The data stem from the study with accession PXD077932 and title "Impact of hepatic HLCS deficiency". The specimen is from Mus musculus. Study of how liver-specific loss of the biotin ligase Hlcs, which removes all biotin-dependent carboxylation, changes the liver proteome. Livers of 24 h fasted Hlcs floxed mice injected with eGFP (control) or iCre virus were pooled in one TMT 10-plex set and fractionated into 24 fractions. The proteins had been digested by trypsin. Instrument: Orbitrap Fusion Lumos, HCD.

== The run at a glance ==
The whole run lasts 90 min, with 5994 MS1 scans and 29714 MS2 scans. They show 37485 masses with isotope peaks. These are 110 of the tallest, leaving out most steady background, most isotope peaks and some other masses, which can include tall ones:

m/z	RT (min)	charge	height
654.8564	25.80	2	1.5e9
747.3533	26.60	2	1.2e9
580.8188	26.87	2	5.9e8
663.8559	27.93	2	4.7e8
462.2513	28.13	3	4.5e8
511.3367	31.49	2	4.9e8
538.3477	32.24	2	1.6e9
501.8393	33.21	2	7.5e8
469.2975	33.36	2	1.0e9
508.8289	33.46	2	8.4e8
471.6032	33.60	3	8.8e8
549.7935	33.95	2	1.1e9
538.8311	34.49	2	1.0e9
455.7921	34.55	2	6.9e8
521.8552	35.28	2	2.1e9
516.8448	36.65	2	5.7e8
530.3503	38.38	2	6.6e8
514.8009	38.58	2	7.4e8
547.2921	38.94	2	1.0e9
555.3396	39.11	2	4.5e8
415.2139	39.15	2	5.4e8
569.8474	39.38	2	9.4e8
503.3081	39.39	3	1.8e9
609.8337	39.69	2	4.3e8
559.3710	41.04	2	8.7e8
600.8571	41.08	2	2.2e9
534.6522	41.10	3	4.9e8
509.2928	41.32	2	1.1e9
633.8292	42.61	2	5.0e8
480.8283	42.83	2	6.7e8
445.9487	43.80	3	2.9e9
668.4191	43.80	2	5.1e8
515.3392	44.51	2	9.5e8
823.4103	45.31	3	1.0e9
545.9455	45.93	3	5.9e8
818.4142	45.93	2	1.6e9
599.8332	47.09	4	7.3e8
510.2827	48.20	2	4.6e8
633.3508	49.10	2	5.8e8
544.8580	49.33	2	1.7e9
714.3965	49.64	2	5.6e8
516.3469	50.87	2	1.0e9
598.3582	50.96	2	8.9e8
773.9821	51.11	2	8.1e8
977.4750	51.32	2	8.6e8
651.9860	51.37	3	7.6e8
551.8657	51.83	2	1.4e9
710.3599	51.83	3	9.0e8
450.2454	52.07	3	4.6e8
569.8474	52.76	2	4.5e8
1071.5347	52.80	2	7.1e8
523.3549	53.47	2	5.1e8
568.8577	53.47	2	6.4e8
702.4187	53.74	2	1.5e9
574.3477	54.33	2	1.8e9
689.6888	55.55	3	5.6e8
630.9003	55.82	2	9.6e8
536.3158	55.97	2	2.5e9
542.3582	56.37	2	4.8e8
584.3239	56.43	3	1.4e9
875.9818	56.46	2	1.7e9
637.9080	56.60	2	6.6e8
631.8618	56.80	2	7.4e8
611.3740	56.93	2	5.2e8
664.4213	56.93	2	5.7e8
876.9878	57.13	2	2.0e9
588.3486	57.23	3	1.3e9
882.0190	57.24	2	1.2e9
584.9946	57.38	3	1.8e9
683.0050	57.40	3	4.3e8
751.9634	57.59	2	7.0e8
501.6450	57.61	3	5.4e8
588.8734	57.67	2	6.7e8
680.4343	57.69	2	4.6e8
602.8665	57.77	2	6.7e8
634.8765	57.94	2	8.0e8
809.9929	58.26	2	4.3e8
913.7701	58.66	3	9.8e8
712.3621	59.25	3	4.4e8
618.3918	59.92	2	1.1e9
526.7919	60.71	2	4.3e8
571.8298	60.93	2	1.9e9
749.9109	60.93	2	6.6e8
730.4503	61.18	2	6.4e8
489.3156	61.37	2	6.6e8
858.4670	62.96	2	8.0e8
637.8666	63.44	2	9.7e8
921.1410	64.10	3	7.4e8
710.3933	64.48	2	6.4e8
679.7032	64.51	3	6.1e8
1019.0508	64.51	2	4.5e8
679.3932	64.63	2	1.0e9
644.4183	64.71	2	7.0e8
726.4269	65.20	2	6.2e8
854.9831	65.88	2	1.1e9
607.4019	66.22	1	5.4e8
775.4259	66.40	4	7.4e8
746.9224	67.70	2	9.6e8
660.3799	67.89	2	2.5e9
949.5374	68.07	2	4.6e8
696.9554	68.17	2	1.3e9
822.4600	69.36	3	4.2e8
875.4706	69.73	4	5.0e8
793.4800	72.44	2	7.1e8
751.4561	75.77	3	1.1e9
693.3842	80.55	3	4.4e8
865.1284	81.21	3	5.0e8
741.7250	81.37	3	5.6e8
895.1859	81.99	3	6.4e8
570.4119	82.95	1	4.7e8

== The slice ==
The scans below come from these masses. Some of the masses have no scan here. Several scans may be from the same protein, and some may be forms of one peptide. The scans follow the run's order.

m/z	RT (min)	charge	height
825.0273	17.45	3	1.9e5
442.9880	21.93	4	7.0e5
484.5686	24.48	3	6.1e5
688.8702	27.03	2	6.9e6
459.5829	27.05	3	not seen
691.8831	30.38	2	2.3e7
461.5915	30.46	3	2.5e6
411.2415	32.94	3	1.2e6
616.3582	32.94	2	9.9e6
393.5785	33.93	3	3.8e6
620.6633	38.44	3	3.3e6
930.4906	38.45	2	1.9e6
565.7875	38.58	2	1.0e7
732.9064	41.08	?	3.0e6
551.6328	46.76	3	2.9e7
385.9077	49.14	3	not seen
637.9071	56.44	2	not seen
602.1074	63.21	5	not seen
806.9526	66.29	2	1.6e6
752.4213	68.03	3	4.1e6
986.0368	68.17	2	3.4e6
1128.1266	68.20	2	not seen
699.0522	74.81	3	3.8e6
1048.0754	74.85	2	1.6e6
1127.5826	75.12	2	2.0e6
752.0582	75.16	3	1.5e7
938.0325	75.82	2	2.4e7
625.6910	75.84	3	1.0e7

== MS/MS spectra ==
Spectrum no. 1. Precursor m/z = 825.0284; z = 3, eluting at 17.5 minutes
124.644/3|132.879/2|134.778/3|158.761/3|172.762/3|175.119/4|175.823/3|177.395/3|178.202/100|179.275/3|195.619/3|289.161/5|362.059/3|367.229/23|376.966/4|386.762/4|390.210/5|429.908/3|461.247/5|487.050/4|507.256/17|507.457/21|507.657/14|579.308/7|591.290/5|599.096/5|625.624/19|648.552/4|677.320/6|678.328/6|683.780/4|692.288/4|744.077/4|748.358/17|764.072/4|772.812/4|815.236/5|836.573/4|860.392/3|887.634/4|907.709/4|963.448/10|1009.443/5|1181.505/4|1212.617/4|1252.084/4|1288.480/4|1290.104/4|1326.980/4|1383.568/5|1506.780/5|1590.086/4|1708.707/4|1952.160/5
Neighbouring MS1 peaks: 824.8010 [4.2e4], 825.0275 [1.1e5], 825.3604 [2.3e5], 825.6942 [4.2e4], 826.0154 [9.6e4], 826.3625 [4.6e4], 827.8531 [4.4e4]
Ranking:
- (tmt)-HPDGEEDGNSDQSQASEATGGR - near certain, 99%
Assigned peaks:
m/z 175.119: y1
m/z 289.161: y3
m/z 390.210: y4
m/z 461.247: y5
m/z 677.320: y7
m/z 748.358: y8
m/z 963.448: y10
m/z 1708.707: y17
m/z 367.229: b1
m/z 579.308: b3
m/z 1009.443: b7

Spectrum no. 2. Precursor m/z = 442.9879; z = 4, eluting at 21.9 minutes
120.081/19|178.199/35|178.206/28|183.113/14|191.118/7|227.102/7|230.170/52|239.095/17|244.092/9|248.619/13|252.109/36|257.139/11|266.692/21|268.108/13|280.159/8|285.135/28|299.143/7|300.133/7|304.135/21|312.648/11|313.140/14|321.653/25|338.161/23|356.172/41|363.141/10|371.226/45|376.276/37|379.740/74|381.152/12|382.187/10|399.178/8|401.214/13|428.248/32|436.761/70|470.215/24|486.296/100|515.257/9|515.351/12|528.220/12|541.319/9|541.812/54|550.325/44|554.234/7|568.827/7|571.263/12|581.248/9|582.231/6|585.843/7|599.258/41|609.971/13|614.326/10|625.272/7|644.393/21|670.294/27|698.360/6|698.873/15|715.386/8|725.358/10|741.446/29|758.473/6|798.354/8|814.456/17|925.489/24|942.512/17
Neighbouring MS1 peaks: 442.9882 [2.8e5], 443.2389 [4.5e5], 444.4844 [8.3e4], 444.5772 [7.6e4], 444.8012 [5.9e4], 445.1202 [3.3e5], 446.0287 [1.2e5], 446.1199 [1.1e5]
Ranking:
- AFHNEAQVNPERK(tmt) - near certain, 99%
Assigned peaks:
m/z 376.276: y1
m/z 266.692: y2^2
m/z 758.473: y4
m/z 379.740: y4^2
m/z 436.761: y5^2
m/z 486.296: y6^2
m/z 550.325: y7^2
m/z 585.843: y8^2
m/z 356.172: b3
m/z 470.215: b4
m/z 599.258: b5
m/z 300.133: b5^2
m/z 670.294: b6
m/z 798.354: b7
m/z 515.351: y2-17
m/z 644.393: y3-17
m/z 741.446: y4-17
m/z 371.226: y4-17^2
m/z 428.248: y5-17^2
m/z 541.319: y7-18^2
m/z 541.812: y7-17^2
m/z 698.873: y10-17^2
m/z 338.161: b3-18
m/z 581.248: b5-18
m/z 582.231: b5-17
m/z 191.118: a2
m/z 571.263: a5
m/z 227.102: PE internal
m/z 244.092: NE internal
m/z 252.109: HN internal
m/z 257.139: FH-28 internal
m/z 285.135: FH internal
m/z 363.141: HNE-18 internal
m/z 381.152: HNE internal
m/z 399.178: FHN internal
m/z 528.220: FHNE internal
m/z 120.081: F immonium
m/z 230.170: cleaved tag

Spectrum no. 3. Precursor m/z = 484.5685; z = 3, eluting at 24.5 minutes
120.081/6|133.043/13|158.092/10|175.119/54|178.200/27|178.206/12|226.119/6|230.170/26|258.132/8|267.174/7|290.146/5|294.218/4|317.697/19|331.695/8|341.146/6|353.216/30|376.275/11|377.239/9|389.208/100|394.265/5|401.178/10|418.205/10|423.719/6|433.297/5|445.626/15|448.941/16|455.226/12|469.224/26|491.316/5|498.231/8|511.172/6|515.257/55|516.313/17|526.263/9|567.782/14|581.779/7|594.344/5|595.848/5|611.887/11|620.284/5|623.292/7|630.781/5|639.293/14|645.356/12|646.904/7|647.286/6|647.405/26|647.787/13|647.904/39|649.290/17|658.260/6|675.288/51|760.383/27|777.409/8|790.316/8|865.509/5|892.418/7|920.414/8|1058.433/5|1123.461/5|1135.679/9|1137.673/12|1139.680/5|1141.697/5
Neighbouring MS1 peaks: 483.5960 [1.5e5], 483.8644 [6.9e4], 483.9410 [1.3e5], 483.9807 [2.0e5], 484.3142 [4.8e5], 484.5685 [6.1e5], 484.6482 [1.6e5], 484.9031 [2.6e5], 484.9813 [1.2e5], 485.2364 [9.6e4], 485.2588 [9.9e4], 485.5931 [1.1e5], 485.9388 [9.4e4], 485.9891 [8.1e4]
Ranking:
- (tmt)-FREDC(cam)PQDR - near certain, 99%
Assigned peaks:
m/z 175.119: y1
m/z 290.146: y2
m/z 418.205: y3
m/z 515.257: y4
m/z 258.132: y4^2
m/z 675.288: y5
m/z 790.316: y6
m/z 377.239: b1
m/z 267.174: b2^2
m/z 331.695: b3^2
m/z 777.409: b4
m/z 389.208: b4^2
m/z 469.224: b5^2
m/z 581.779: b7^2
m/z 639.293: b8^2
m/z 158.092: y1-17
m/z 401.178: y3-17
m/z 498.231: y4-17
m/z 658.260: y5-17
m/z 1058.433: y8-17
m/z 516.313: b2-17
m/z 645.356: b3-17
m/z 760.383: b4-17
m/z 920.414: b5-17
m/z 630.781: b8-17^2
m/z 226.119: PQ internal
m/z 341.146: PQD internal
m/z 120.081: F immonium
m/z 133.043: C(cam) immonium
m/z 230.170: cleaved tag

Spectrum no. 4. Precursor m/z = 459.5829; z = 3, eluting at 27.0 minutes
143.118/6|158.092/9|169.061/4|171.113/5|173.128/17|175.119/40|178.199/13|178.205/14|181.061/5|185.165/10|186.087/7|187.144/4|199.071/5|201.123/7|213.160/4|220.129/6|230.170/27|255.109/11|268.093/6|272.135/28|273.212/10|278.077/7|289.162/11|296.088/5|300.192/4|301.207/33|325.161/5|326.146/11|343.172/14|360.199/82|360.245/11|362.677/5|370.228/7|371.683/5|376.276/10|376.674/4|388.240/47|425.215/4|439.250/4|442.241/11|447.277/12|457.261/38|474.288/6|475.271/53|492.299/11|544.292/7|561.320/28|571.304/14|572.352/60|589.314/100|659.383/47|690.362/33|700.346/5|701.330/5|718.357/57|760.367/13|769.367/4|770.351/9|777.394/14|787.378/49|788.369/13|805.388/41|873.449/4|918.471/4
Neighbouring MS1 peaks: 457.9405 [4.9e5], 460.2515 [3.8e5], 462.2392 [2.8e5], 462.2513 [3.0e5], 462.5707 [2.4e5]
Ranking:
- (tmt)-ASSNESLVANR - near certain, 99%
Assigned peaks:
m/z 175.119: y1
m/z 289.162: y2
m/z 360.199: y3
m/z 572.352: y5
m/z 659.383: y6
m/z 301.207: b1
m/z 388.240: b2
m/z 475.271: b3
m/z 589.314: b4
m/z 718.357: b5
m/z 805.388: b6
m/z 918.471: b7
m/z 158.092: y1-17
m/z 272.135: y2-17
m/z 343.172: y3-17
m/z 442.241: y4-17
m/z 370.228: b2-18
m/z 457.261: b3-18
m/z 571.304: b4-18
m/z 700.346: b5-18
m/z 701.330: b5-17
m/z 787.378: b6-18
m/z 788.369: b6-17
m/z 273.212: a1
m/z 360.245: a2
m/z 447.277: a3
m/z 561.320: a4
m/z 690.362: a5
m/z 777.394: a6
m/z 143.118: VA-28 internal
m/z 171.113: VA internal
m/z 173.128: SL-28 internal
m/z 185.165: LV-28 internal
m/z 186.087: AN internal
m/z 201.123: SL internal
m/z 213.160: LV internal
m/z 300.192: SLV internal
m/z 230.170: cleaved tag

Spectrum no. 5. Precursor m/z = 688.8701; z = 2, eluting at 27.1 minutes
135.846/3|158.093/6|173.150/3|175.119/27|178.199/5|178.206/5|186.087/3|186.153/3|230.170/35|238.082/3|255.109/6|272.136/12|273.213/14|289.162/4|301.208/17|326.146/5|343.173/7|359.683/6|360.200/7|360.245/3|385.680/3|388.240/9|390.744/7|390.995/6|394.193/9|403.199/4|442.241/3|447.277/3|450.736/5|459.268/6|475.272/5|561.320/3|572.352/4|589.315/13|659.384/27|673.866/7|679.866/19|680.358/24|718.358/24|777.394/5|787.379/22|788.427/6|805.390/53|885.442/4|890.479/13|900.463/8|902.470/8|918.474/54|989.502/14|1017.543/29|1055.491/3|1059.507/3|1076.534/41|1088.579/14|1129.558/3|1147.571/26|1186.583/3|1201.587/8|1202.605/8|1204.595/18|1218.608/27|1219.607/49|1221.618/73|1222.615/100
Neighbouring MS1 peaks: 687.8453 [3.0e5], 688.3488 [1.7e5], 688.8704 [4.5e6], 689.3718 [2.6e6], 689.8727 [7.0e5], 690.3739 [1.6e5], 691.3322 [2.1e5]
Same neutral mass as scan 4, in a different charge state and at about the same time. Shared peaks include scan 4's b5, b6, b7, y1, y2, y3, y5 and y6.
Ranking:
- (tmt)-ASSNESLVANR - near certain, 99%
Assigned peaks:
m/z 175.119: y1
m/z 289.162: y2
m/z 360.200: y3
m/z 459.268: y4
m/z 572.352: y5
m/z 659.384: y6
m/z 788.427: y7
m/z 902.470: y8
m/z 989.502: y9
m/z 1076.534: y10
m/z 301.208: b1
m/z 388.240: b2
m/z 475.272: b3
m/z 589.315: b4
m/z 718.358: b5
m/z 805.390: b6
m/z 918.474: b7
m/z 1017.543: b8
m/z 1088.579: b9
m/z 158.093: y1-17
m/z 272.136: y2-17
m/z 343.173: y3-17
m/z 442.241: y4-17
m/z 885.442: y8-17
m/z 1059.507: y10-17
m/z 787.379: b6-18
m/z 900.463: b7-18
m/z 273.213: a1
m/z 360.245: a2
m/z 447.277: a3
m/z 561.320: a4
m/z 777.394: a6
m/z 890.479: a7
m/z 679.866: precursor-18^2
m/z 680.358: precursor-17^2
m/z 186.087: AN internal
m/z 230.170: cleaved tag

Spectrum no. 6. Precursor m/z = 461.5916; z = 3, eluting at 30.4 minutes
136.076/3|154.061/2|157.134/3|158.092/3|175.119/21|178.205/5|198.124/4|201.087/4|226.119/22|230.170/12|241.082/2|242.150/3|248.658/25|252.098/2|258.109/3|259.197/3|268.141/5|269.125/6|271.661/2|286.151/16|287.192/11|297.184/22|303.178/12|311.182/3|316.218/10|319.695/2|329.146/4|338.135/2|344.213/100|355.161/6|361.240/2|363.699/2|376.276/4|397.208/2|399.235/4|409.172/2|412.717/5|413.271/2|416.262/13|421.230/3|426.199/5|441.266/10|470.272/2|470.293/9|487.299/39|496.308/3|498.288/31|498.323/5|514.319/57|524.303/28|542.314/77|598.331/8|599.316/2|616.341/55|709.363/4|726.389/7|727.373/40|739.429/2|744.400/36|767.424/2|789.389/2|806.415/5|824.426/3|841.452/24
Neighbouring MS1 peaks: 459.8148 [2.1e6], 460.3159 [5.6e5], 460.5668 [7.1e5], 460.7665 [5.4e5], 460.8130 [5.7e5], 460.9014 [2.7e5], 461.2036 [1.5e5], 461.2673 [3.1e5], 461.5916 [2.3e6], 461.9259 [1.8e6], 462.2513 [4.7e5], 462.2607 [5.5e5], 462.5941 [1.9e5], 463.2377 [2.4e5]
Ranking:
- (tmt)-GGPTPQEAIQR - near certain, 99%
Assigned peaks:
m/z 175.119: y1
m/z 303.178: y2
m/z 416.262: y3
m/z 487.299: y4
m/z 616.341: y5
m/z 744.400: y6
m/z 841.452: y7
m/z 421.230: y7^2
m/z 287.192: b1
m/z 344.213: b2
m/z 441.266: b3
m/z 542.314: b4
m/z 767.424: b6
m/z 158.092: y1-17
m/z 286.151: y2-17
m/z 399.235: y3-17
m/z 470.272: y4-17
m/z 598.331: y5-18
m/z 599.316: y5-17
m/z 726.389: y6-18
m/z 727.373: y6-17
m/z 363.699: y6-18^2
m/z 824.426: y7-17
m/z 412.717: y7-17^2
m/z 524.303: b4-18
m/z 259.197: a1
m/z 316.218: a2
m/z 413.271: a3
m/z 514.319: a4
m/z 739.429: a6
m/z 198.124: PQ-28 internal
m/z 201.087: EA internal
m/z 226.119: PQ internal
m/z 242.150: IQ internal
m/z 258.109: QE internal
m/z 329.146: QEA internal
m/z 355.161: PQE internal
m/z 426.199: PQEA internal
m/z 230.170: cleaved tag

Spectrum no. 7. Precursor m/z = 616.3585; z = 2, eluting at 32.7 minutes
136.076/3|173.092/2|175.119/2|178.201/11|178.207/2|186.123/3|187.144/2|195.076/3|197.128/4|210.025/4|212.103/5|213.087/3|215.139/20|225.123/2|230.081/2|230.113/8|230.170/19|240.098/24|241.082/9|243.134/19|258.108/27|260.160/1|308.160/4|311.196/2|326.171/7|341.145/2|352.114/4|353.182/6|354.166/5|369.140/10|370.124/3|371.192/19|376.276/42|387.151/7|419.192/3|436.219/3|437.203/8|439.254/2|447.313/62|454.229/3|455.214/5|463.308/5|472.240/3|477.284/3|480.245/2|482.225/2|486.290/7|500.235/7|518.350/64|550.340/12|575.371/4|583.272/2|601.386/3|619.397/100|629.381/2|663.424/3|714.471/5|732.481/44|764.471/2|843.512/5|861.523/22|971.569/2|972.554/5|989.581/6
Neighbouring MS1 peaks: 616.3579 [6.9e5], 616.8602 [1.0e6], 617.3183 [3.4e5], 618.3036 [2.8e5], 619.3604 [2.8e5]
Ranking:
- IEQELTAAK(tmt) - near certain, 99%
Assigned peaks:
m/z 376.276: y1
m/z 447.313: y2
m/z 518.350: y3
m/z 619.397: y4
m/z 732.481: y5
m/z 861.523: y6
m/z 989.581: y7
m/z 243.134: b2
m/z 371.192: b3
m/z 500.235: b4
m/z 601.386: y4-18
m/z 714.471: y5-18
m/z 843.512: y6-18
m/z 971.569: y7-18
m/z 972.554: y7-17
m/z 486.290: y7-18^2
m/z 225.123: b2-18
m/z 353.182: b3-18
m/z 354.166: b3-17
m/z 482.225: b4-18
m/z 215.139: a2
m/z 472.240: a4
m/z 173.092: TA internal
m/z 230.113: EQ-28 internal
m/z 240.098: EQ-18 internal
m/z 258.108: EQ internal
m/z 369.140: EQE-18 internal
m/z 387.151: EQE internal
m/z 230.170: cleaved tag

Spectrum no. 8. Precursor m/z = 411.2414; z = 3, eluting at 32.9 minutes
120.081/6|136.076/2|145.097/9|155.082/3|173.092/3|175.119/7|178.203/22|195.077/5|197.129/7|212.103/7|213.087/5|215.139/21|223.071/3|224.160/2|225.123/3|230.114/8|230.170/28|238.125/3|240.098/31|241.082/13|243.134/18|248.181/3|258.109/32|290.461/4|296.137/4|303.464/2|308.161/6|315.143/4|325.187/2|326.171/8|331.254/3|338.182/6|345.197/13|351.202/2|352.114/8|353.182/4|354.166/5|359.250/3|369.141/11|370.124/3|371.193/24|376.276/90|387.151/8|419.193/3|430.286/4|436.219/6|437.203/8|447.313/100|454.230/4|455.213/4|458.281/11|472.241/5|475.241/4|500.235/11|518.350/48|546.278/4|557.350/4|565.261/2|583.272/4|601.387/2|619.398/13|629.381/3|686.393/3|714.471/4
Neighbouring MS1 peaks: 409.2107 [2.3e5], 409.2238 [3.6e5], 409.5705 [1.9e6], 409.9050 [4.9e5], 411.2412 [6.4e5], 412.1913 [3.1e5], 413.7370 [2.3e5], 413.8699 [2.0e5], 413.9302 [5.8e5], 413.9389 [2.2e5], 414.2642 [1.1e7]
Same neutral mass as scan 7, in a different charge state and at about the same time. Recurring here: scan 7's b2, b3, b4, y1, y2, y3 and y4.
Ranking:
- IEQELTAAK(tmt) - near certain, 99%
Assigned peaks:
m/z 376.276: y1
m/z 447.313: y2
m/z 224.160: y2^2
m/z 518.350: y3
m/z 619.398: y4
m/z 243.134: b2
m/z 371.193: b3
m/z 500.235: b4
m/z 359.250: y1-17
m/z 430.286: y2-17
m/z 601.387: y4-18
m/z 714.471: y5-18
m/z 225.123: b2-18
m/z 353.182: b3-18
m/z 354.166: b3-17
m/z 215.139: a2
m/z 472.241: a4
m/z 145.097: TA-28 internal
m/z 155.082: TA-18 internal
m/z 173.092: TA internal
m/z 230.114: EQ-28 internal
m/z 240.098: EQ-18 internal
m/z 258.109: EQ internal
m/z 369.141: EQE-18 internal
m/z 387.151: EQE internal
m/z 230.170: cleaved tag

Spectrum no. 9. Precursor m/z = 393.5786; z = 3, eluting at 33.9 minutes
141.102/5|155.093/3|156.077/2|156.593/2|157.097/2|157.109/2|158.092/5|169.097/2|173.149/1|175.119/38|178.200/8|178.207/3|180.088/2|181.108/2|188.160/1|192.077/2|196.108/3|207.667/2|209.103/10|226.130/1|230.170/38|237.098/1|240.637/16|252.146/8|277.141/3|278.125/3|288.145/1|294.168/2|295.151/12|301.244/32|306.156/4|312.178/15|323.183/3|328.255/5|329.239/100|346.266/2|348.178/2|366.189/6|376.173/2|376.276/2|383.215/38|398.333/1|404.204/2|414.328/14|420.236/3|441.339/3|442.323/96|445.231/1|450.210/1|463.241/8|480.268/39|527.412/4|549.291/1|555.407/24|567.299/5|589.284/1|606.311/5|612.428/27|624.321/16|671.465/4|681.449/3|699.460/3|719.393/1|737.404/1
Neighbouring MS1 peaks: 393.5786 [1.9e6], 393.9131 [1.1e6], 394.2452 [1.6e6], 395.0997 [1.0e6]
Ranking:
- (tmt)-VILGSPAHR - near certain, 99%
Assigned peaks:
m/z 175.119: y1
m/z 312.178: y2
m/z 156.593: y2^2
m/z 383.215: y3
m/z 480.268: y4
m/z 240.637: y4^2
m/z 567.299: y5
m/z 624.321: y6
m/z 737.404: y7
m/z 329.239: b1
m/z 442.323: b2
m/z 555.407: b3
m/z 612.428: b4
m/z 699.460: b5
m/z 157.109: y1-18
m/z 158.092: y1-17
m/z 294.168: y2-18
m/z 295.151: y2-17
m/z 366.189: y3-17
m/z 463.241: y4-17
m/z 549.291: y5-18
m/z 606.311: y6-18
m/z 719.393: y7-18
m/z 681.449: b5-18
m/z 301.244: a1
m/z 414.328: a2
m/z 527.412: a3
m/z 671.465: a5
m/z 141.102: PA-28 internal
m/z 169.097: PA internal
m/z 181.108: AH-28 internal
m/z 209.103: AH internal
m/z 306.156: PAH internal
m/z 230.170: cleaved tag

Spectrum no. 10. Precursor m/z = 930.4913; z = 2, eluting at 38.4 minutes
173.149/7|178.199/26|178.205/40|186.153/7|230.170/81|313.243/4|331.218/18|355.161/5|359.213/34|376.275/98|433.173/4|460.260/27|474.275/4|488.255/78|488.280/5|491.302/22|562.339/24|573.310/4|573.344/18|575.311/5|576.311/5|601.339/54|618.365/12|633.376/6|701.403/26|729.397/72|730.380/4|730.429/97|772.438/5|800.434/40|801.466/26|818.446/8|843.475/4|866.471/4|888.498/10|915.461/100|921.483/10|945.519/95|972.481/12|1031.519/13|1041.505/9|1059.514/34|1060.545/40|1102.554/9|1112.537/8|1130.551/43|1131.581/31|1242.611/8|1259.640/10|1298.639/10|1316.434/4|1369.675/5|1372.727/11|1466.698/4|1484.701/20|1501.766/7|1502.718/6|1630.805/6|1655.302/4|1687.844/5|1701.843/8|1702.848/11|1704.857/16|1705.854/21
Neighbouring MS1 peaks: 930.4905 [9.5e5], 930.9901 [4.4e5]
Ranking:
- (tmt)-EELQAN(deam)GSAPAADK(tmt) - near certain, 99%
Assigned peaks:
m/z 376.275: y1
m/z 491.302: y2
m/z 562.339: y3
m/z 633.376: y4
m/z 730.429: y5
m/z 801.466: y6
m/z 888.498: y7
m/z 945.519: y8
m/z 1060.545: y9
m/z 1131.581: y10
m/z 1259.640: y11
m/z 1372.727: y12
m/z 1501.766: y13
m/z 359.213: b1
m/z 488.255: b2
m/z 601.339: b3
m/z 729.397: b4
m/z 800.434: b5
m/z 915.461: b6
m/z 972.481: b7
m/z 1059.514: b8
m/z 1130.551: b9
m/z 1298.639: b11
m/z 1369.675: b12
m/z 1484.701: b13
m/z 474.275: y2-17
m/z 1242.611: y11-17
m/z 1041.505: b8-18
m/z 1112.537: b9-18
m/z 1466.698: b13-18
m/z 331.218: a1
m/z 460.260: a2
m/z 573.344: a3
m/z 701.403: a4
m/z 772.438: a5
m/z 1031.519: a8
m/z 1102.554: a9
m/z 921.483: precursor-18^2
m/z 355.161: PAAD internal
m/z 230.170: cleaved tag

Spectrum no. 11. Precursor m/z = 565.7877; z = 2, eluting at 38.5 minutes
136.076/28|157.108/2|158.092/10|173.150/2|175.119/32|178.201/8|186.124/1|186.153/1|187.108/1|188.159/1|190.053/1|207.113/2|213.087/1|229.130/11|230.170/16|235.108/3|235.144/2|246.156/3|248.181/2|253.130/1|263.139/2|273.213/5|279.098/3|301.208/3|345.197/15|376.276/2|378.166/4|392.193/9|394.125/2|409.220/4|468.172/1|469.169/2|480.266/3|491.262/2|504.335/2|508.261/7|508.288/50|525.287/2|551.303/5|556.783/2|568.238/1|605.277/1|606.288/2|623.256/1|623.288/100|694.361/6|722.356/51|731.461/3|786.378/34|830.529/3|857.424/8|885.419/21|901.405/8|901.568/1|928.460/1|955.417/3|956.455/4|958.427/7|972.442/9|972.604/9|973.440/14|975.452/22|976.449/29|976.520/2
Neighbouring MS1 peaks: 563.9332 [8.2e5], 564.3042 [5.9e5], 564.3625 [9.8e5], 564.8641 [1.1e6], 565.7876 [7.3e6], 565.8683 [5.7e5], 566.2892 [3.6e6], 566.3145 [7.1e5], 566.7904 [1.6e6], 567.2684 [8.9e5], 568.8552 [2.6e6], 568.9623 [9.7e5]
Ranking:
- (tmt)-DYDVYAR - near certain, 99%
Assigned peaks:
m/z 175.119: y1
m/z 246.156: y2
m/z 409.220: y3
m/z 508.288: y4
m/z 786.378: y6
m/z 345.197: b1
m/z 508.261: b2
m/z 623.288: b3
m/z 722.356: b4
m/z 885.419: b5
m/z 956.455: b6
m/z 157.108: y1-18
m/z 158.092: y1-17
m/z 229.130: y2-17
m/z 392.193: y3-17
m/z 491.262: y4-17
m/z 606.288: y5-17
m/z 605.277: b3-18
m/z 480.266: a2
m/z 694.361: a4
m/z 857.424: a5
m/z 928.460: a6
m/z 556.783: precursor-18^2
m/z 207.113: YA-28 internal
m/z 235.108: YA internal
m/z 235.144: VY-28 internal
m/z 263.139: VY internal
m/z 279.098: YD internal
m/z 378.166: YDV internal
m/z 136.076: Y immonium
m/z 230.170: cleaved tag

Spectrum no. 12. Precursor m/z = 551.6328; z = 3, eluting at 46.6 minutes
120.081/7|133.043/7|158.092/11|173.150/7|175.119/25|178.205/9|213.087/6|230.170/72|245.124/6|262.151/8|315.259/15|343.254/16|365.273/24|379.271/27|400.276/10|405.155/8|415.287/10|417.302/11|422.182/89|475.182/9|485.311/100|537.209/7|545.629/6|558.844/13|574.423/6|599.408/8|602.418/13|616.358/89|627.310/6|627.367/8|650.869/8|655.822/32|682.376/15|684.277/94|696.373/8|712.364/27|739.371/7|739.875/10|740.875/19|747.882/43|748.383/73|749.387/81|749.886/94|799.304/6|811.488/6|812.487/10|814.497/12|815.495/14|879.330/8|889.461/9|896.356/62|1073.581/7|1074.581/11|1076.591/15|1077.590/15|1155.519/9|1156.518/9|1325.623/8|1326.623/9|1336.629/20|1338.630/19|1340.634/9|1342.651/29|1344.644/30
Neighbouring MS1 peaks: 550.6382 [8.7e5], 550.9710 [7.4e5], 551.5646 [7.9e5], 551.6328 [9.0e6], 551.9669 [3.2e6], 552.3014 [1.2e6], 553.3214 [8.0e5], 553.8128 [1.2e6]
Ranking:
- (tmt)-LGK(tmt)PDFDC(cam)SR - near certain, 99%
Assigned peaks:
m/z 175.119: y1
m/z 262.151: y2
m/z 422.182: y3
m/z 537.209: y4
m/z 684.277: y5
m/z 799.304: y6
m/z 896.356: y7
m/z 627.310: y8^2
m/z 655.822: y9^2
m/z 343.254: b1
m/z 400.276: b2
m/z 379.271: b3^2
m/z 485.311: b5^2
m/z 558.844: b6^2
m/z 616.358: b7^2
m/z 696.373: b8^2
m/z 158.092: y1-17
m/z 245.124: y2-17
m/z 405.155: y3-17
m/z 879.330: y7-17
m/z 315.259: a1
m/z 545.629: precursor-18^3
m/z 213.087: PD internal
m/z 415.287: GK(tmt) internal
m/z 475.182: PDFD internal
m/z 627.367: GK(tmt)PD internal
m/z 120.081: F immonium
m/z 133.043: C(cam) immonium
m/z 230.170: cleaved tag

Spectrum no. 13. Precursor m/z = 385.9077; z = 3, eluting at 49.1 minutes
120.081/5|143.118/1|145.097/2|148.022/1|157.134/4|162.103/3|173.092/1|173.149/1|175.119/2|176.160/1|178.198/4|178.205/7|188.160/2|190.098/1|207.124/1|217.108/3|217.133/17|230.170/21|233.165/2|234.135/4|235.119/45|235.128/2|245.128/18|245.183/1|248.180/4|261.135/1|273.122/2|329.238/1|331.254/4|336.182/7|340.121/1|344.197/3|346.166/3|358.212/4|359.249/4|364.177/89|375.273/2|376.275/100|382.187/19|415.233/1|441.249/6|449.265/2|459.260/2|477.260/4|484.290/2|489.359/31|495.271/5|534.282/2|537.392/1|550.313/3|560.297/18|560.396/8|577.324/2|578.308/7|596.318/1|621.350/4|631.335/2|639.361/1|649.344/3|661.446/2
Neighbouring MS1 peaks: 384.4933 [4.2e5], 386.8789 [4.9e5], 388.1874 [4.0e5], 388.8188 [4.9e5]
Ranking:
- HPFLTALK(tmt) - near certain, 99%
Assigned peaks:
m/z 376.275: y1
m/z 489.359: y2
m/z 245.183: y2^2
m/z 560.396: y3
m/z 661.446: y4
m/z 235.119: b2
m/z 382.187: b3
m/z 495.271: b4
m/z 596.318: b5
m/z 359.249: y1-17
m/z 217.108: b2-18
m/z 364.177: b3-18
m/z 477.260: b4-18
m/z 578.308: b5-18
m/z 649.344: b6-18
m/z 207.124: a2
m/z 145.097: TA-28 internal
m/z 173.092: TA internal
m/z 217.133: PF-28 internal
m/z 245.128: PF internal
m/z 358.212: PFL internal
m/z 459.260: PFLT internal
m/z 120.081: F immonium
m/z 230.170: cleaved tag

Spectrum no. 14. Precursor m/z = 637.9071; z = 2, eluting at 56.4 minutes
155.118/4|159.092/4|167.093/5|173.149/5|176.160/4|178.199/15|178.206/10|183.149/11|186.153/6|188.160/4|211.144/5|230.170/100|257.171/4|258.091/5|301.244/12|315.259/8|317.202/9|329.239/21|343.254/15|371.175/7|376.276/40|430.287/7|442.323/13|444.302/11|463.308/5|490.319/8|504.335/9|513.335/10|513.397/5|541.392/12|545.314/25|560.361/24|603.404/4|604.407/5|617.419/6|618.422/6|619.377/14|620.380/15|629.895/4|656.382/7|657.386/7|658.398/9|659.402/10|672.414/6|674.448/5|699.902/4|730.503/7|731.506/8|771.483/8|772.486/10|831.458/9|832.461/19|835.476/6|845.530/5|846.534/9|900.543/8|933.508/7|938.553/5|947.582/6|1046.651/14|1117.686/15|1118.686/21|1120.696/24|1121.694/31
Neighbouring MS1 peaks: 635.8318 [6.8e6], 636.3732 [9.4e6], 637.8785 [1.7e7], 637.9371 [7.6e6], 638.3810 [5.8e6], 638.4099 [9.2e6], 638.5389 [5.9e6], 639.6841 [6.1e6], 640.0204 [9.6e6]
Ranking:
- (tmt)-SIDLIQK(tmt) - likely, 70%
- (tmt)-LSDILQK(tmt) - long shot, 10%
- (tmt)-SIDILQK(tmt) - long shot, 5%
Assigned peaks under the best match:
m/z 376.276: y1
m/z 504.335: y2
m/z 617.419: y3
m/z 730.503: y4
m/z 845.530: y5
m/z 317.202: b1
m/z 430.287: b2
m/z 545.314: b3
m/z 658.398: b4
m/z 771.483: b5
m/z 230.170: cleaved tag

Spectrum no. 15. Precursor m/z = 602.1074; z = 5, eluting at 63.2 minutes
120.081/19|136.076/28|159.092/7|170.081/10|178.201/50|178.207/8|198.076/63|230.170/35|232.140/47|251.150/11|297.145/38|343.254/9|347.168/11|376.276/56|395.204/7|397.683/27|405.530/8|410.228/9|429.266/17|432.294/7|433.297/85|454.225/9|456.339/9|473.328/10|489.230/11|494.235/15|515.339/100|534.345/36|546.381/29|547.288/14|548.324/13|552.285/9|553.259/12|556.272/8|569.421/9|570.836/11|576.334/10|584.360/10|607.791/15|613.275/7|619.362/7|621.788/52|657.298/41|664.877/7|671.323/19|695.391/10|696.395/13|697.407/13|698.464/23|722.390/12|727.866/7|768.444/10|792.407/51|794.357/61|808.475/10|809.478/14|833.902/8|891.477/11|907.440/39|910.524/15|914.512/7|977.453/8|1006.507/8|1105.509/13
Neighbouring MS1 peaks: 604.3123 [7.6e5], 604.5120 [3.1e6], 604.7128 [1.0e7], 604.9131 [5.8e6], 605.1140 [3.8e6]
Ranking:
- (tmt)-QAFTDVATGSLGQGLGAAC(cam)GM(ox)AYTGK(tmt) - very likely, 90%
Assigned peaks:
m/z 376.276: y1
m/z 433.297: y2
m/z 534.345: y3
m/z 697.407: y4
m/z 768.444: y5
m/z 429.266: b2
m/z 576.334: b3
m/z 792.407: b5
m/z 891.477: b6
m/z 120.081: F immonium
m/z 136.076: Y immonium
m/z 230.170: cleaved tag

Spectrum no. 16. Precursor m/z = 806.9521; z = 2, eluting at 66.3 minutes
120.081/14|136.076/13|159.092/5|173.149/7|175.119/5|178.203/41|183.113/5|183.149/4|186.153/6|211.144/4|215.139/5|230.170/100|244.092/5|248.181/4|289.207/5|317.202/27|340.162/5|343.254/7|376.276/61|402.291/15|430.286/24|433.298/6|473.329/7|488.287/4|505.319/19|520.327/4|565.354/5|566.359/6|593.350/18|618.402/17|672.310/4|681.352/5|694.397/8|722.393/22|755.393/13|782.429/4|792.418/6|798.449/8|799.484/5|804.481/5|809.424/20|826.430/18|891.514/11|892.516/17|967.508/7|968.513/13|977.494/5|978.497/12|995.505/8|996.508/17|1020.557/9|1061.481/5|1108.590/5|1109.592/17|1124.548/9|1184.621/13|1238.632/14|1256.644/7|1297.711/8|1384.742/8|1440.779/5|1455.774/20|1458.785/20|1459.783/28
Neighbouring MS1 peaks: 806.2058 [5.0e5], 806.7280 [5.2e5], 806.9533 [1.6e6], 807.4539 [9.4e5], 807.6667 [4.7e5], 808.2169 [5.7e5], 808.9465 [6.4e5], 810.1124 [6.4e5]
Ranking:
- (tmt)-SLYESWLEK(tmt) - near certain, 99%
Assigned peaks:
m/z 376.276: y1
m/z 505.319: y2
m/z 618.402: y3
m/z 804.481: y4
m/z 891.514: y5
m/z 1020.557: y6
m/z 317.202: b1
m/z 430.286: b2
m/z 593.350: b3
m/z 722.393: b4
m/z 809.424: b5
m/z 995.505: b6
m/z 1108.590: b7
m/z 488.287: y2-17
m/z 977.494: b6-18
m/z 289.207: a1
m/z 402.291: a2
m/z 565.354: a3
m/z 694.397: a4
m/z 967.508: a6
m/z 136.076: Y immonium
m/z 159.092: W immonium
m/z 230.170: cleaved tag

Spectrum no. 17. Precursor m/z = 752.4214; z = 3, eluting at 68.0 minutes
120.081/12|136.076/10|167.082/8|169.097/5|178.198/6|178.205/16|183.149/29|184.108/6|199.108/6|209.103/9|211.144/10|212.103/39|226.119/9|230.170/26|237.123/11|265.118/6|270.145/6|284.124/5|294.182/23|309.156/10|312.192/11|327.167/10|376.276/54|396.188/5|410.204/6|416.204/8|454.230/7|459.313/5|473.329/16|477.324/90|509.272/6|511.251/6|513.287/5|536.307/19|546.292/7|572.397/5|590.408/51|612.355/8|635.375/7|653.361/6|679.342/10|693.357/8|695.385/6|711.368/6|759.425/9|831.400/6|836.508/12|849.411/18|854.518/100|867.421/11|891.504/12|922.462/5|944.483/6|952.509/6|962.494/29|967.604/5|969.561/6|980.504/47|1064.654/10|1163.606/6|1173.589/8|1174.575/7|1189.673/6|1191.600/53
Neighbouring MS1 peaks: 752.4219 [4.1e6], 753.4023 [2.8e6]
Ranking:
- TPAPSPQTSLPNPITYLTK(tmt) - near certain, 99%
Assigned peaks:
m/z 376.276: y1
m/z 477.324: y2
m/z 590.408: y3
m/z 854.518: y5
m/z 967.604: y6
m/z 1064.654: y7
m/z 199.108: b2
m/z 270.145: b3
m/z 454.230: b5
m/z 679.342: b7
m/z 867.421: b9
m/z 980.504: b10
m/z 1191.600: b12
m/z 459.313: y2-18
m/z 572.397: y3-18
m/z 836.508: y5-18
m/z 849.411: b9-18
m/z 962.494: b10-18
m/z 1173.589: b12-18
m/z 1174.575: b12-17
m/z 952.509: a10
m/z 1163.606: a12
m/z 169.097: PA internal
m/z 183.149: LP-28 internal
m/z 184.108: PN-28 internal
m/z 211.144: LP internal
m/z 212.103: PN internal
m/z 226.119: PQ internal
m/z 237.123: TY-28 internal
m/z 265.118: TY internal
m/z 294.182: PIT-18 internal
m/z 309.156: PNP internal
m/z 312.192: PIT internal
m/z 327.167: PQT internal
m/z 410.204: PSPQ internal
m/z 511.251: PSPQT internal
m/z 136.076: Y immonium
m/z 230.170: cleaved tag

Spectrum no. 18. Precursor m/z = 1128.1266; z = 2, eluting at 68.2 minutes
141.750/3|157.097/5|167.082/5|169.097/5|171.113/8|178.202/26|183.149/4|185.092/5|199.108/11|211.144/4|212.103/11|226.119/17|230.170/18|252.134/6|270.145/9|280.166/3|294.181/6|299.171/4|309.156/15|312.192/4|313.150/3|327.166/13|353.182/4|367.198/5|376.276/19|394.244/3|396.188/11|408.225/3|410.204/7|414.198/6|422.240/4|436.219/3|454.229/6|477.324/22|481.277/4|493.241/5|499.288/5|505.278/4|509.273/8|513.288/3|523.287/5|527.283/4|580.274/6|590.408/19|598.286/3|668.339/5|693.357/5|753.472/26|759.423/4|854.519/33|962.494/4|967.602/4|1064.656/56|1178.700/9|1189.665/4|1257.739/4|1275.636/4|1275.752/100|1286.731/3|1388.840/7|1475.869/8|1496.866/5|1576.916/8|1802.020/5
The same neutral mass as scan 17, in a different charge state and at about the same time. The peaks in common include scan 17's b3, b5, y1, y2, y3, y5, y6 and y7.
Ranking:
- TPAPSPQTSLPNPITYLTK(tmt) - near certain, 99%
Assigned peaks:
m/z 376.276: y1
m/z 477.324: y2
m/z 590.408: y3
m/z 753.472: y4
m/z 854.519: y5
m/z 967.602: y6
m/z 1064.656: y7
m/z 1178.700: y8
m/z 1275.752: y9
m/z 1388.840: y10
m/z 1475.869: y11
m/z 1576.916: y12
m/z 1802.020: y14
m/z 199.108: b2
m/z 270.145: b3
m/z 367.198: b4
m/z 454.229: b5
m/z 1257.739: y9-18
m/z 252.134: b3-18
m/z 436.219: b5-18
m/z 962.494: b10-18
m/z 171.113: a2
m/z 157.097: PS-28 internal
m/z 167.082: PS-18 internal
m/z 169.097: PA internal
m/z 183.149: LP-28 internal
m/z 185.092: PS internal
m/z 211.144: LP internal
m/z 212.103: PN internal
m/z 226.119: PQ internal
m/z 294.181: PIT-18 internal
m/z 309.156: PNP internal
m/z 312.192: PIT internal
m/z 313.150: SPQ internal
m/z 327.166: PQT internal
m/z 353.182: PAPS internal
m/z 410.204: PSPQ internal
m/z 414.198: SPQT internal
m/z 422.240: LPNP internal
m/z 523.287: PNPIT internal
m/z 527.283: PQTSL internal
m/z 598.286: PSPQTS internal
m/z 230.170: cleaved tag

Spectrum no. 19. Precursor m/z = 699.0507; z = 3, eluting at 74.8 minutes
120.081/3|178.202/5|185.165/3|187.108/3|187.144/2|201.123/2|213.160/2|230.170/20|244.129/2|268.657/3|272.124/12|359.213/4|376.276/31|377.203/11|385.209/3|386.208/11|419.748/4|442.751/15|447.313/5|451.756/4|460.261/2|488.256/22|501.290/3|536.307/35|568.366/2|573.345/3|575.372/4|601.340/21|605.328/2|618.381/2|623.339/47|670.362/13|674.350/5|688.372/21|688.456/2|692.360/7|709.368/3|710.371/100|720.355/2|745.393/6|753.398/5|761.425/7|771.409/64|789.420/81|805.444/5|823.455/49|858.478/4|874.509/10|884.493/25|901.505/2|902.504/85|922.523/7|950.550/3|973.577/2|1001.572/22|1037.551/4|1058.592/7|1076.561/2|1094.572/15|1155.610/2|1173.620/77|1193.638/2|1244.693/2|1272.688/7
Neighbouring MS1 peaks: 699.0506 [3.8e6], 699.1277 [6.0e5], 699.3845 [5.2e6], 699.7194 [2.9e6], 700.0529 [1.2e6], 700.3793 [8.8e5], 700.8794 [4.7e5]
Ranking:
- (tmt)-EEISTLVGDVLSSC(cam)K(tmt) - near certain, 99%
Assigned peaks:
m/z 376.276: y1
m/z 536.307: y2
m/z 268.657: y2^2
m/z 623.339: y3
m/z 710.371: y4
m/z 823.455: y5
m/z 922.523: y6
m/z 1037.551: y7
m/z 1094.572: y8
m/z 1193.638: y9
m/z 359.213: b1
m/z 488.256: b2
m/z 601.340: b3
m/z 688.372: b4
m/z 789.420: b5
m/z 902.504: b6
m/z 1001.572: b7
m/z 1058.592: b8
m/z 1173.620: b9
m/z 1272.688: b10
m/z 605.328: y3-18
m/z 692.360: y4-18
m/z 805.444: y5-18
m/z 1076.561: y8-18
m/z 670.362: b4-18
m/z 771.409: b5-18
m/z 884.493: b6-18
m/z 1155.610: b9-18
m/z 460.261: a2
m/z 573.345: a3
m/z 761.425: a5
m/z 874.509: a6
m/z 973.577: a7
m/z 1244.693: a10
m/z 185.165: LV-28 internal
m/z 201.123: IS internal
m/z 213.160: LV internal
m/z 272.124: VGD internal
m/z 385.209: LVGD internal
m/z 230.170: cleaved tag

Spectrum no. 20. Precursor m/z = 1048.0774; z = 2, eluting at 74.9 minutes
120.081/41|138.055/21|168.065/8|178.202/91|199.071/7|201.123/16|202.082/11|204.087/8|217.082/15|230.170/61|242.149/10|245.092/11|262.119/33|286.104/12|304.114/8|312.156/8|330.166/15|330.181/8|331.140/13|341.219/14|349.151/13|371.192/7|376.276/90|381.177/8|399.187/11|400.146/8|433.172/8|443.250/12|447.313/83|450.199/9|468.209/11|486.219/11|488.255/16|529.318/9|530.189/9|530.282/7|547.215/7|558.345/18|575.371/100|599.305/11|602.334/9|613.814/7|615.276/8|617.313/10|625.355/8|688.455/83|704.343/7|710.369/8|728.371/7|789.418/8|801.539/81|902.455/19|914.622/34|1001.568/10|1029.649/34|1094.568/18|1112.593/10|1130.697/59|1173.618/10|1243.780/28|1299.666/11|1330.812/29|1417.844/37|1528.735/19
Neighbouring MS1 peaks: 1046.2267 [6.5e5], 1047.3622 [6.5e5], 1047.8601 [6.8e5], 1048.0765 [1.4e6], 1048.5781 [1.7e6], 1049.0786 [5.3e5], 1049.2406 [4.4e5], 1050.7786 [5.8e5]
Ranking:
- (tmt)-EEISTLVGDVLSSC(cam)K(tmt) - long shot, 35%
Assigned peaks:
m/z 376.276: y1
m/z 710.369: y4
m/z 1094.568: y8
m/z 488.255: b2
m/z 789.418: b5
m/z 1001.568: b7
m/z 1173.618: b9
m/z 230.170: cleaved tag

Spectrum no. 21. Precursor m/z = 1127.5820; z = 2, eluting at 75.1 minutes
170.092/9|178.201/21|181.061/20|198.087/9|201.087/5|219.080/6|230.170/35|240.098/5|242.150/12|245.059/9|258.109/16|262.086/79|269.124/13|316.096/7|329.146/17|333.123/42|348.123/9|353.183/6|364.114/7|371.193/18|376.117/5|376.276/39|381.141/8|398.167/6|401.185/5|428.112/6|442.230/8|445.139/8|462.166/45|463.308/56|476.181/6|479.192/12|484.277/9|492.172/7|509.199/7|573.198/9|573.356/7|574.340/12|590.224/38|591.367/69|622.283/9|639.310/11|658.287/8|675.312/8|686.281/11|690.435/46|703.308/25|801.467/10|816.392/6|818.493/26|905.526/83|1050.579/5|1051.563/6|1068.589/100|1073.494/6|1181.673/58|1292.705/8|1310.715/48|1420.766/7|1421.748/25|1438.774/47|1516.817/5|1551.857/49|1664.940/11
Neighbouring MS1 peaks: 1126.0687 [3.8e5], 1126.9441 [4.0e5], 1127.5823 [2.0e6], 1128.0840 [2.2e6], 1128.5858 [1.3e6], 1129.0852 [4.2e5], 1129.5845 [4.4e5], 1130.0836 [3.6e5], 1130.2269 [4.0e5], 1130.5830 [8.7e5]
Ranking:
- NM(ox)AEQIIQEIYSQVQSK(tmt) - near certain, 99%
Assigned peaks:
m/z 376.276: y1
m/z 463.308: y2
m/z 591.367: y3
m/z 690.435: y4
m/z 818.493: y5
m/z 905.526: y6
m/z 1068.589: y7
m/z 1181.673: y8
m/z 1310.715: y9
m/z 1438.774: y10
m/z 1551.857: y11
m/z 1664.940: y12
m/z 262.086: b2
m/z 333.123: b3
m/z 462.166: b4
m/z 590.224: b5
m/z 703.308: b6
m/z 816.392: b7
m/z 1073.494: b9
m/z 573.356: y3-18
m/z 574.340: y3-17
m/z 801.467: y5-17
m/z 1050.579: y7-18
m/z 1051.563: y7-17
m/z 1292.705: y9-18
m/z 1420.766: y10-18
m/z 1421.748: y10-17
m/z 198.087: b2-64
m/z 245.059: b2-17
m/z 269.124: b3-64
m/z 316.096: b3-17
m/z 398.167: b4-64
m/z 445.139: b4-17
m/z 573.198: b5-17
m/z 639.310: b6-64
m/z 686.281: b6-17
m/z 675.312: a6
m/z 201.087: AE internal
m/z 219.080: M(ox)A internal
m/z 240.098: EQ-18 internal
m/z 242.150: QI internal
m/z 258.109: EQ internal
m/z 329.146: AEQ internal
m/z 348.123: M(ox)AE internal
m/z 353.183: EQI-18 internal
m/z 371.193: EQI internal
m/z 442.230: AEQI internal
m/z 476.181: M(ox)AEQ internal
m/z 484.277: EQII internal
m/z 230.170: cleaved tag

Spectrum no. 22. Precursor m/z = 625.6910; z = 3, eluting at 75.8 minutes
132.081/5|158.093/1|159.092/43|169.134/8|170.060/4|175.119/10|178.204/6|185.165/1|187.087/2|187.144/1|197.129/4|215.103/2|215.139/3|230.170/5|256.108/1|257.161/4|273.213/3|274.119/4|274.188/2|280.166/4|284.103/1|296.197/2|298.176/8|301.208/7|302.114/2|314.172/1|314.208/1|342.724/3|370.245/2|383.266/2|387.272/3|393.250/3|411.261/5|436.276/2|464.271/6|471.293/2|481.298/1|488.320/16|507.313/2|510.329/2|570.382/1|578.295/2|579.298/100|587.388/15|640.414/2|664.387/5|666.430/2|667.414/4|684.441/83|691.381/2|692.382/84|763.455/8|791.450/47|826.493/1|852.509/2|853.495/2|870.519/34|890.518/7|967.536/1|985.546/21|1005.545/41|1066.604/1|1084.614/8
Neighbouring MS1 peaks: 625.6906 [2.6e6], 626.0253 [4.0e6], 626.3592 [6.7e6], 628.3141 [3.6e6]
Ranking:
- (tmt)-AYDLVVDWPVTLVR - near certain, 99%
Assigned peaks:
m/z 175.119: y1
m/z 274.188: y2
m/z 387.272: y3
m/z 488.320: y4
m/z 587.388: y5
m/z 684.441: y6
m/z 342.724: y6^2
m/z 870.519: y7
m/z 985.546: y8
m/z 1084.614: y9
m/z 301.208: b1
m/z 464.271: b2
m/z 579.298: b3
m/z 692.382: b4
m/z 791.450: b5
m/z 890.518: b6
m/z 1005.545: b7
m/z 158.093: y1-17
m/z 257.161: y2-17
m/z 370.245: y3-17
m/z 471.293: y4-17
m/z 666.430: y6-18
m/z 667.414: y6-17
m/z 852.509: y7-18
m/z 853.495: y7-17
m/z 967.536: y8-18
m/z 1066.604: y9-18
m/z 273.213: a1
m/z 436.276: a2
m/z 664.387: a4
m/z 763.455: a5
m/z 169.134: PV-28 internal
m/z 187.144: TL-28 internal
m/z 197.129: PV internal
m/z 215.103: VD internal
m/z 215.139: TL internal
m/z 274.119: DW-28 internal
m/z 280.166: PVT-18 internal
m/z 296.197: VTL-18 internal
m/z 298.176: PVT internal
m/z 302.114: DW internal
m/z 314.172: VVD internal
m/z 314.208: VTL internal
m/z 411.261: PVTL internal
m/z 510.329: PVTLV internal
m/z 159.092: W immonium
m/z 230.170: cleaved tag

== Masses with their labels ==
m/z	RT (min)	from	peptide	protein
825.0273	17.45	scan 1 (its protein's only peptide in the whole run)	(tmt)-HPDGEEDGNSDQSQASEATGGR	Maged2 (rests on one peptide)
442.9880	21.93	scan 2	AFHNEAQVNPERK(tmt)	Tcp1
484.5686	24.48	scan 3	(tmt)-FREDC(cam)PQDR	Gfer
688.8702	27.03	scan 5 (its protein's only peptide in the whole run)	(tmt)-ASSNESLVANR	Tmpo (or a close relative) (rests on one peptide)
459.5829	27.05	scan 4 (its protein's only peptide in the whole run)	(tmt)-ASSNESLVANR	Tmpo (or a close relative) (rests on one peptide)
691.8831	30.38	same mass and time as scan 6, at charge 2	(tmt)-GGPTPQEAIQR	Chmp4b
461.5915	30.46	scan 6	(tmt)-GGPTPQEAIQR	Chmp4b
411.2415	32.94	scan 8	IEQELTAAK(tmt)	Chmp4b
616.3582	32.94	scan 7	IEQELTAAK(tmt)	Chmp4b
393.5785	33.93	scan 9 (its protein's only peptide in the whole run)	(tmt)-VILGSPAHR	Htra2 (rests on one peptide)
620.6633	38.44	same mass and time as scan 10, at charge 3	(tmt)-EELQAN(deam)GSAPAADK(tmt)	Marcks
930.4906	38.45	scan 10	(tmt)-EELQAN(deam)GSAPAADK(tmt)	Marcks
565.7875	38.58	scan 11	(tmt)-DYDVYAR	Pcyt1a (or a close relative)
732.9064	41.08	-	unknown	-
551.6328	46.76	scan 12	(tmt)-LGK(tmt)PDFDC(cam)SR	Gfer
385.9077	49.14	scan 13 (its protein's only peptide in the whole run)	HPFLTALK(tmt)	Akt2 (or a close relative) (rests on one peptide)
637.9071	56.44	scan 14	(tmt)-SIDLIQK(tmt) (uncertain)	Pcyt1a (or a close relative), if the peptide is right
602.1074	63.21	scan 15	(tmt)-QAFTDVATGSLGQGLGAAC(cam)GM(ox)AYTGK(tmt)	Tkt
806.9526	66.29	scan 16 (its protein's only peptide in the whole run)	(tmt)-SLYESWLEK(tmt)	Naalad2 (rests on one peptide)
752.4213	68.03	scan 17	TPAPSPQTSLPNPITYLTK(tmt)	Ndufb10
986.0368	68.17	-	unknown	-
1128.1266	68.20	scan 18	TPAPSPQTSLPNPITYLTK(tmt)	Ndufb10
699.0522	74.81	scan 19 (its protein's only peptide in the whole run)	(tmt)-EEISTLVGDVLSSC(cam)K(tmt)	Thumpd3 (rests on one peptide)
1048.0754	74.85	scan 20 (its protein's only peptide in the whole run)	(tmt)-EEISTLVGDVLSSC(cam)K(tmt) (only a guess)	Thumpd3, if the peptide is right (rests on one peptide)
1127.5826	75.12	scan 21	NM(ox)AEQIIQEIYSQVQSK(tmt)	Tkt
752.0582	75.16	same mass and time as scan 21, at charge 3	NM(ox)AEQIIQEIYSQVQSK(tmt)	Tkt
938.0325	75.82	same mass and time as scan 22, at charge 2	(tmt)-AYDLVVDWPVTLVR	Ndufb10
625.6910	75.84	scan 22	(tmt)-AYDLVVDWPVTLVR	Ndufb10

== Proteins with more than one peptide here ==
- Scans 3 and 12: 2 peptides of FAD-linked sulfhydryl oxidase ALR (Gfer, P56213). These scans cover residues 84-92 and 174-183 of its 198 residues.
- Scans 6, 7 and 8: 2 peptides of Charged multivesicular body protein 4b (Chmp4b, Q9D8B3). These scans cover residues 18-28 and 47-55 of its 224 residues.
- Scans 15 and 21: 2 peptides of Transketolase (Tkt, P40142). These scans cover residues 115-140 and 265-281 of its 623 residues.
- Scans 17, 18 and 22: 2 peptides of NADH dehydrogenase [ubiquinone] 1 beta subcomplex subunit 10 (Ndufb10, Q9DCS9). These scans cover residues 17-49 of its 176 residues.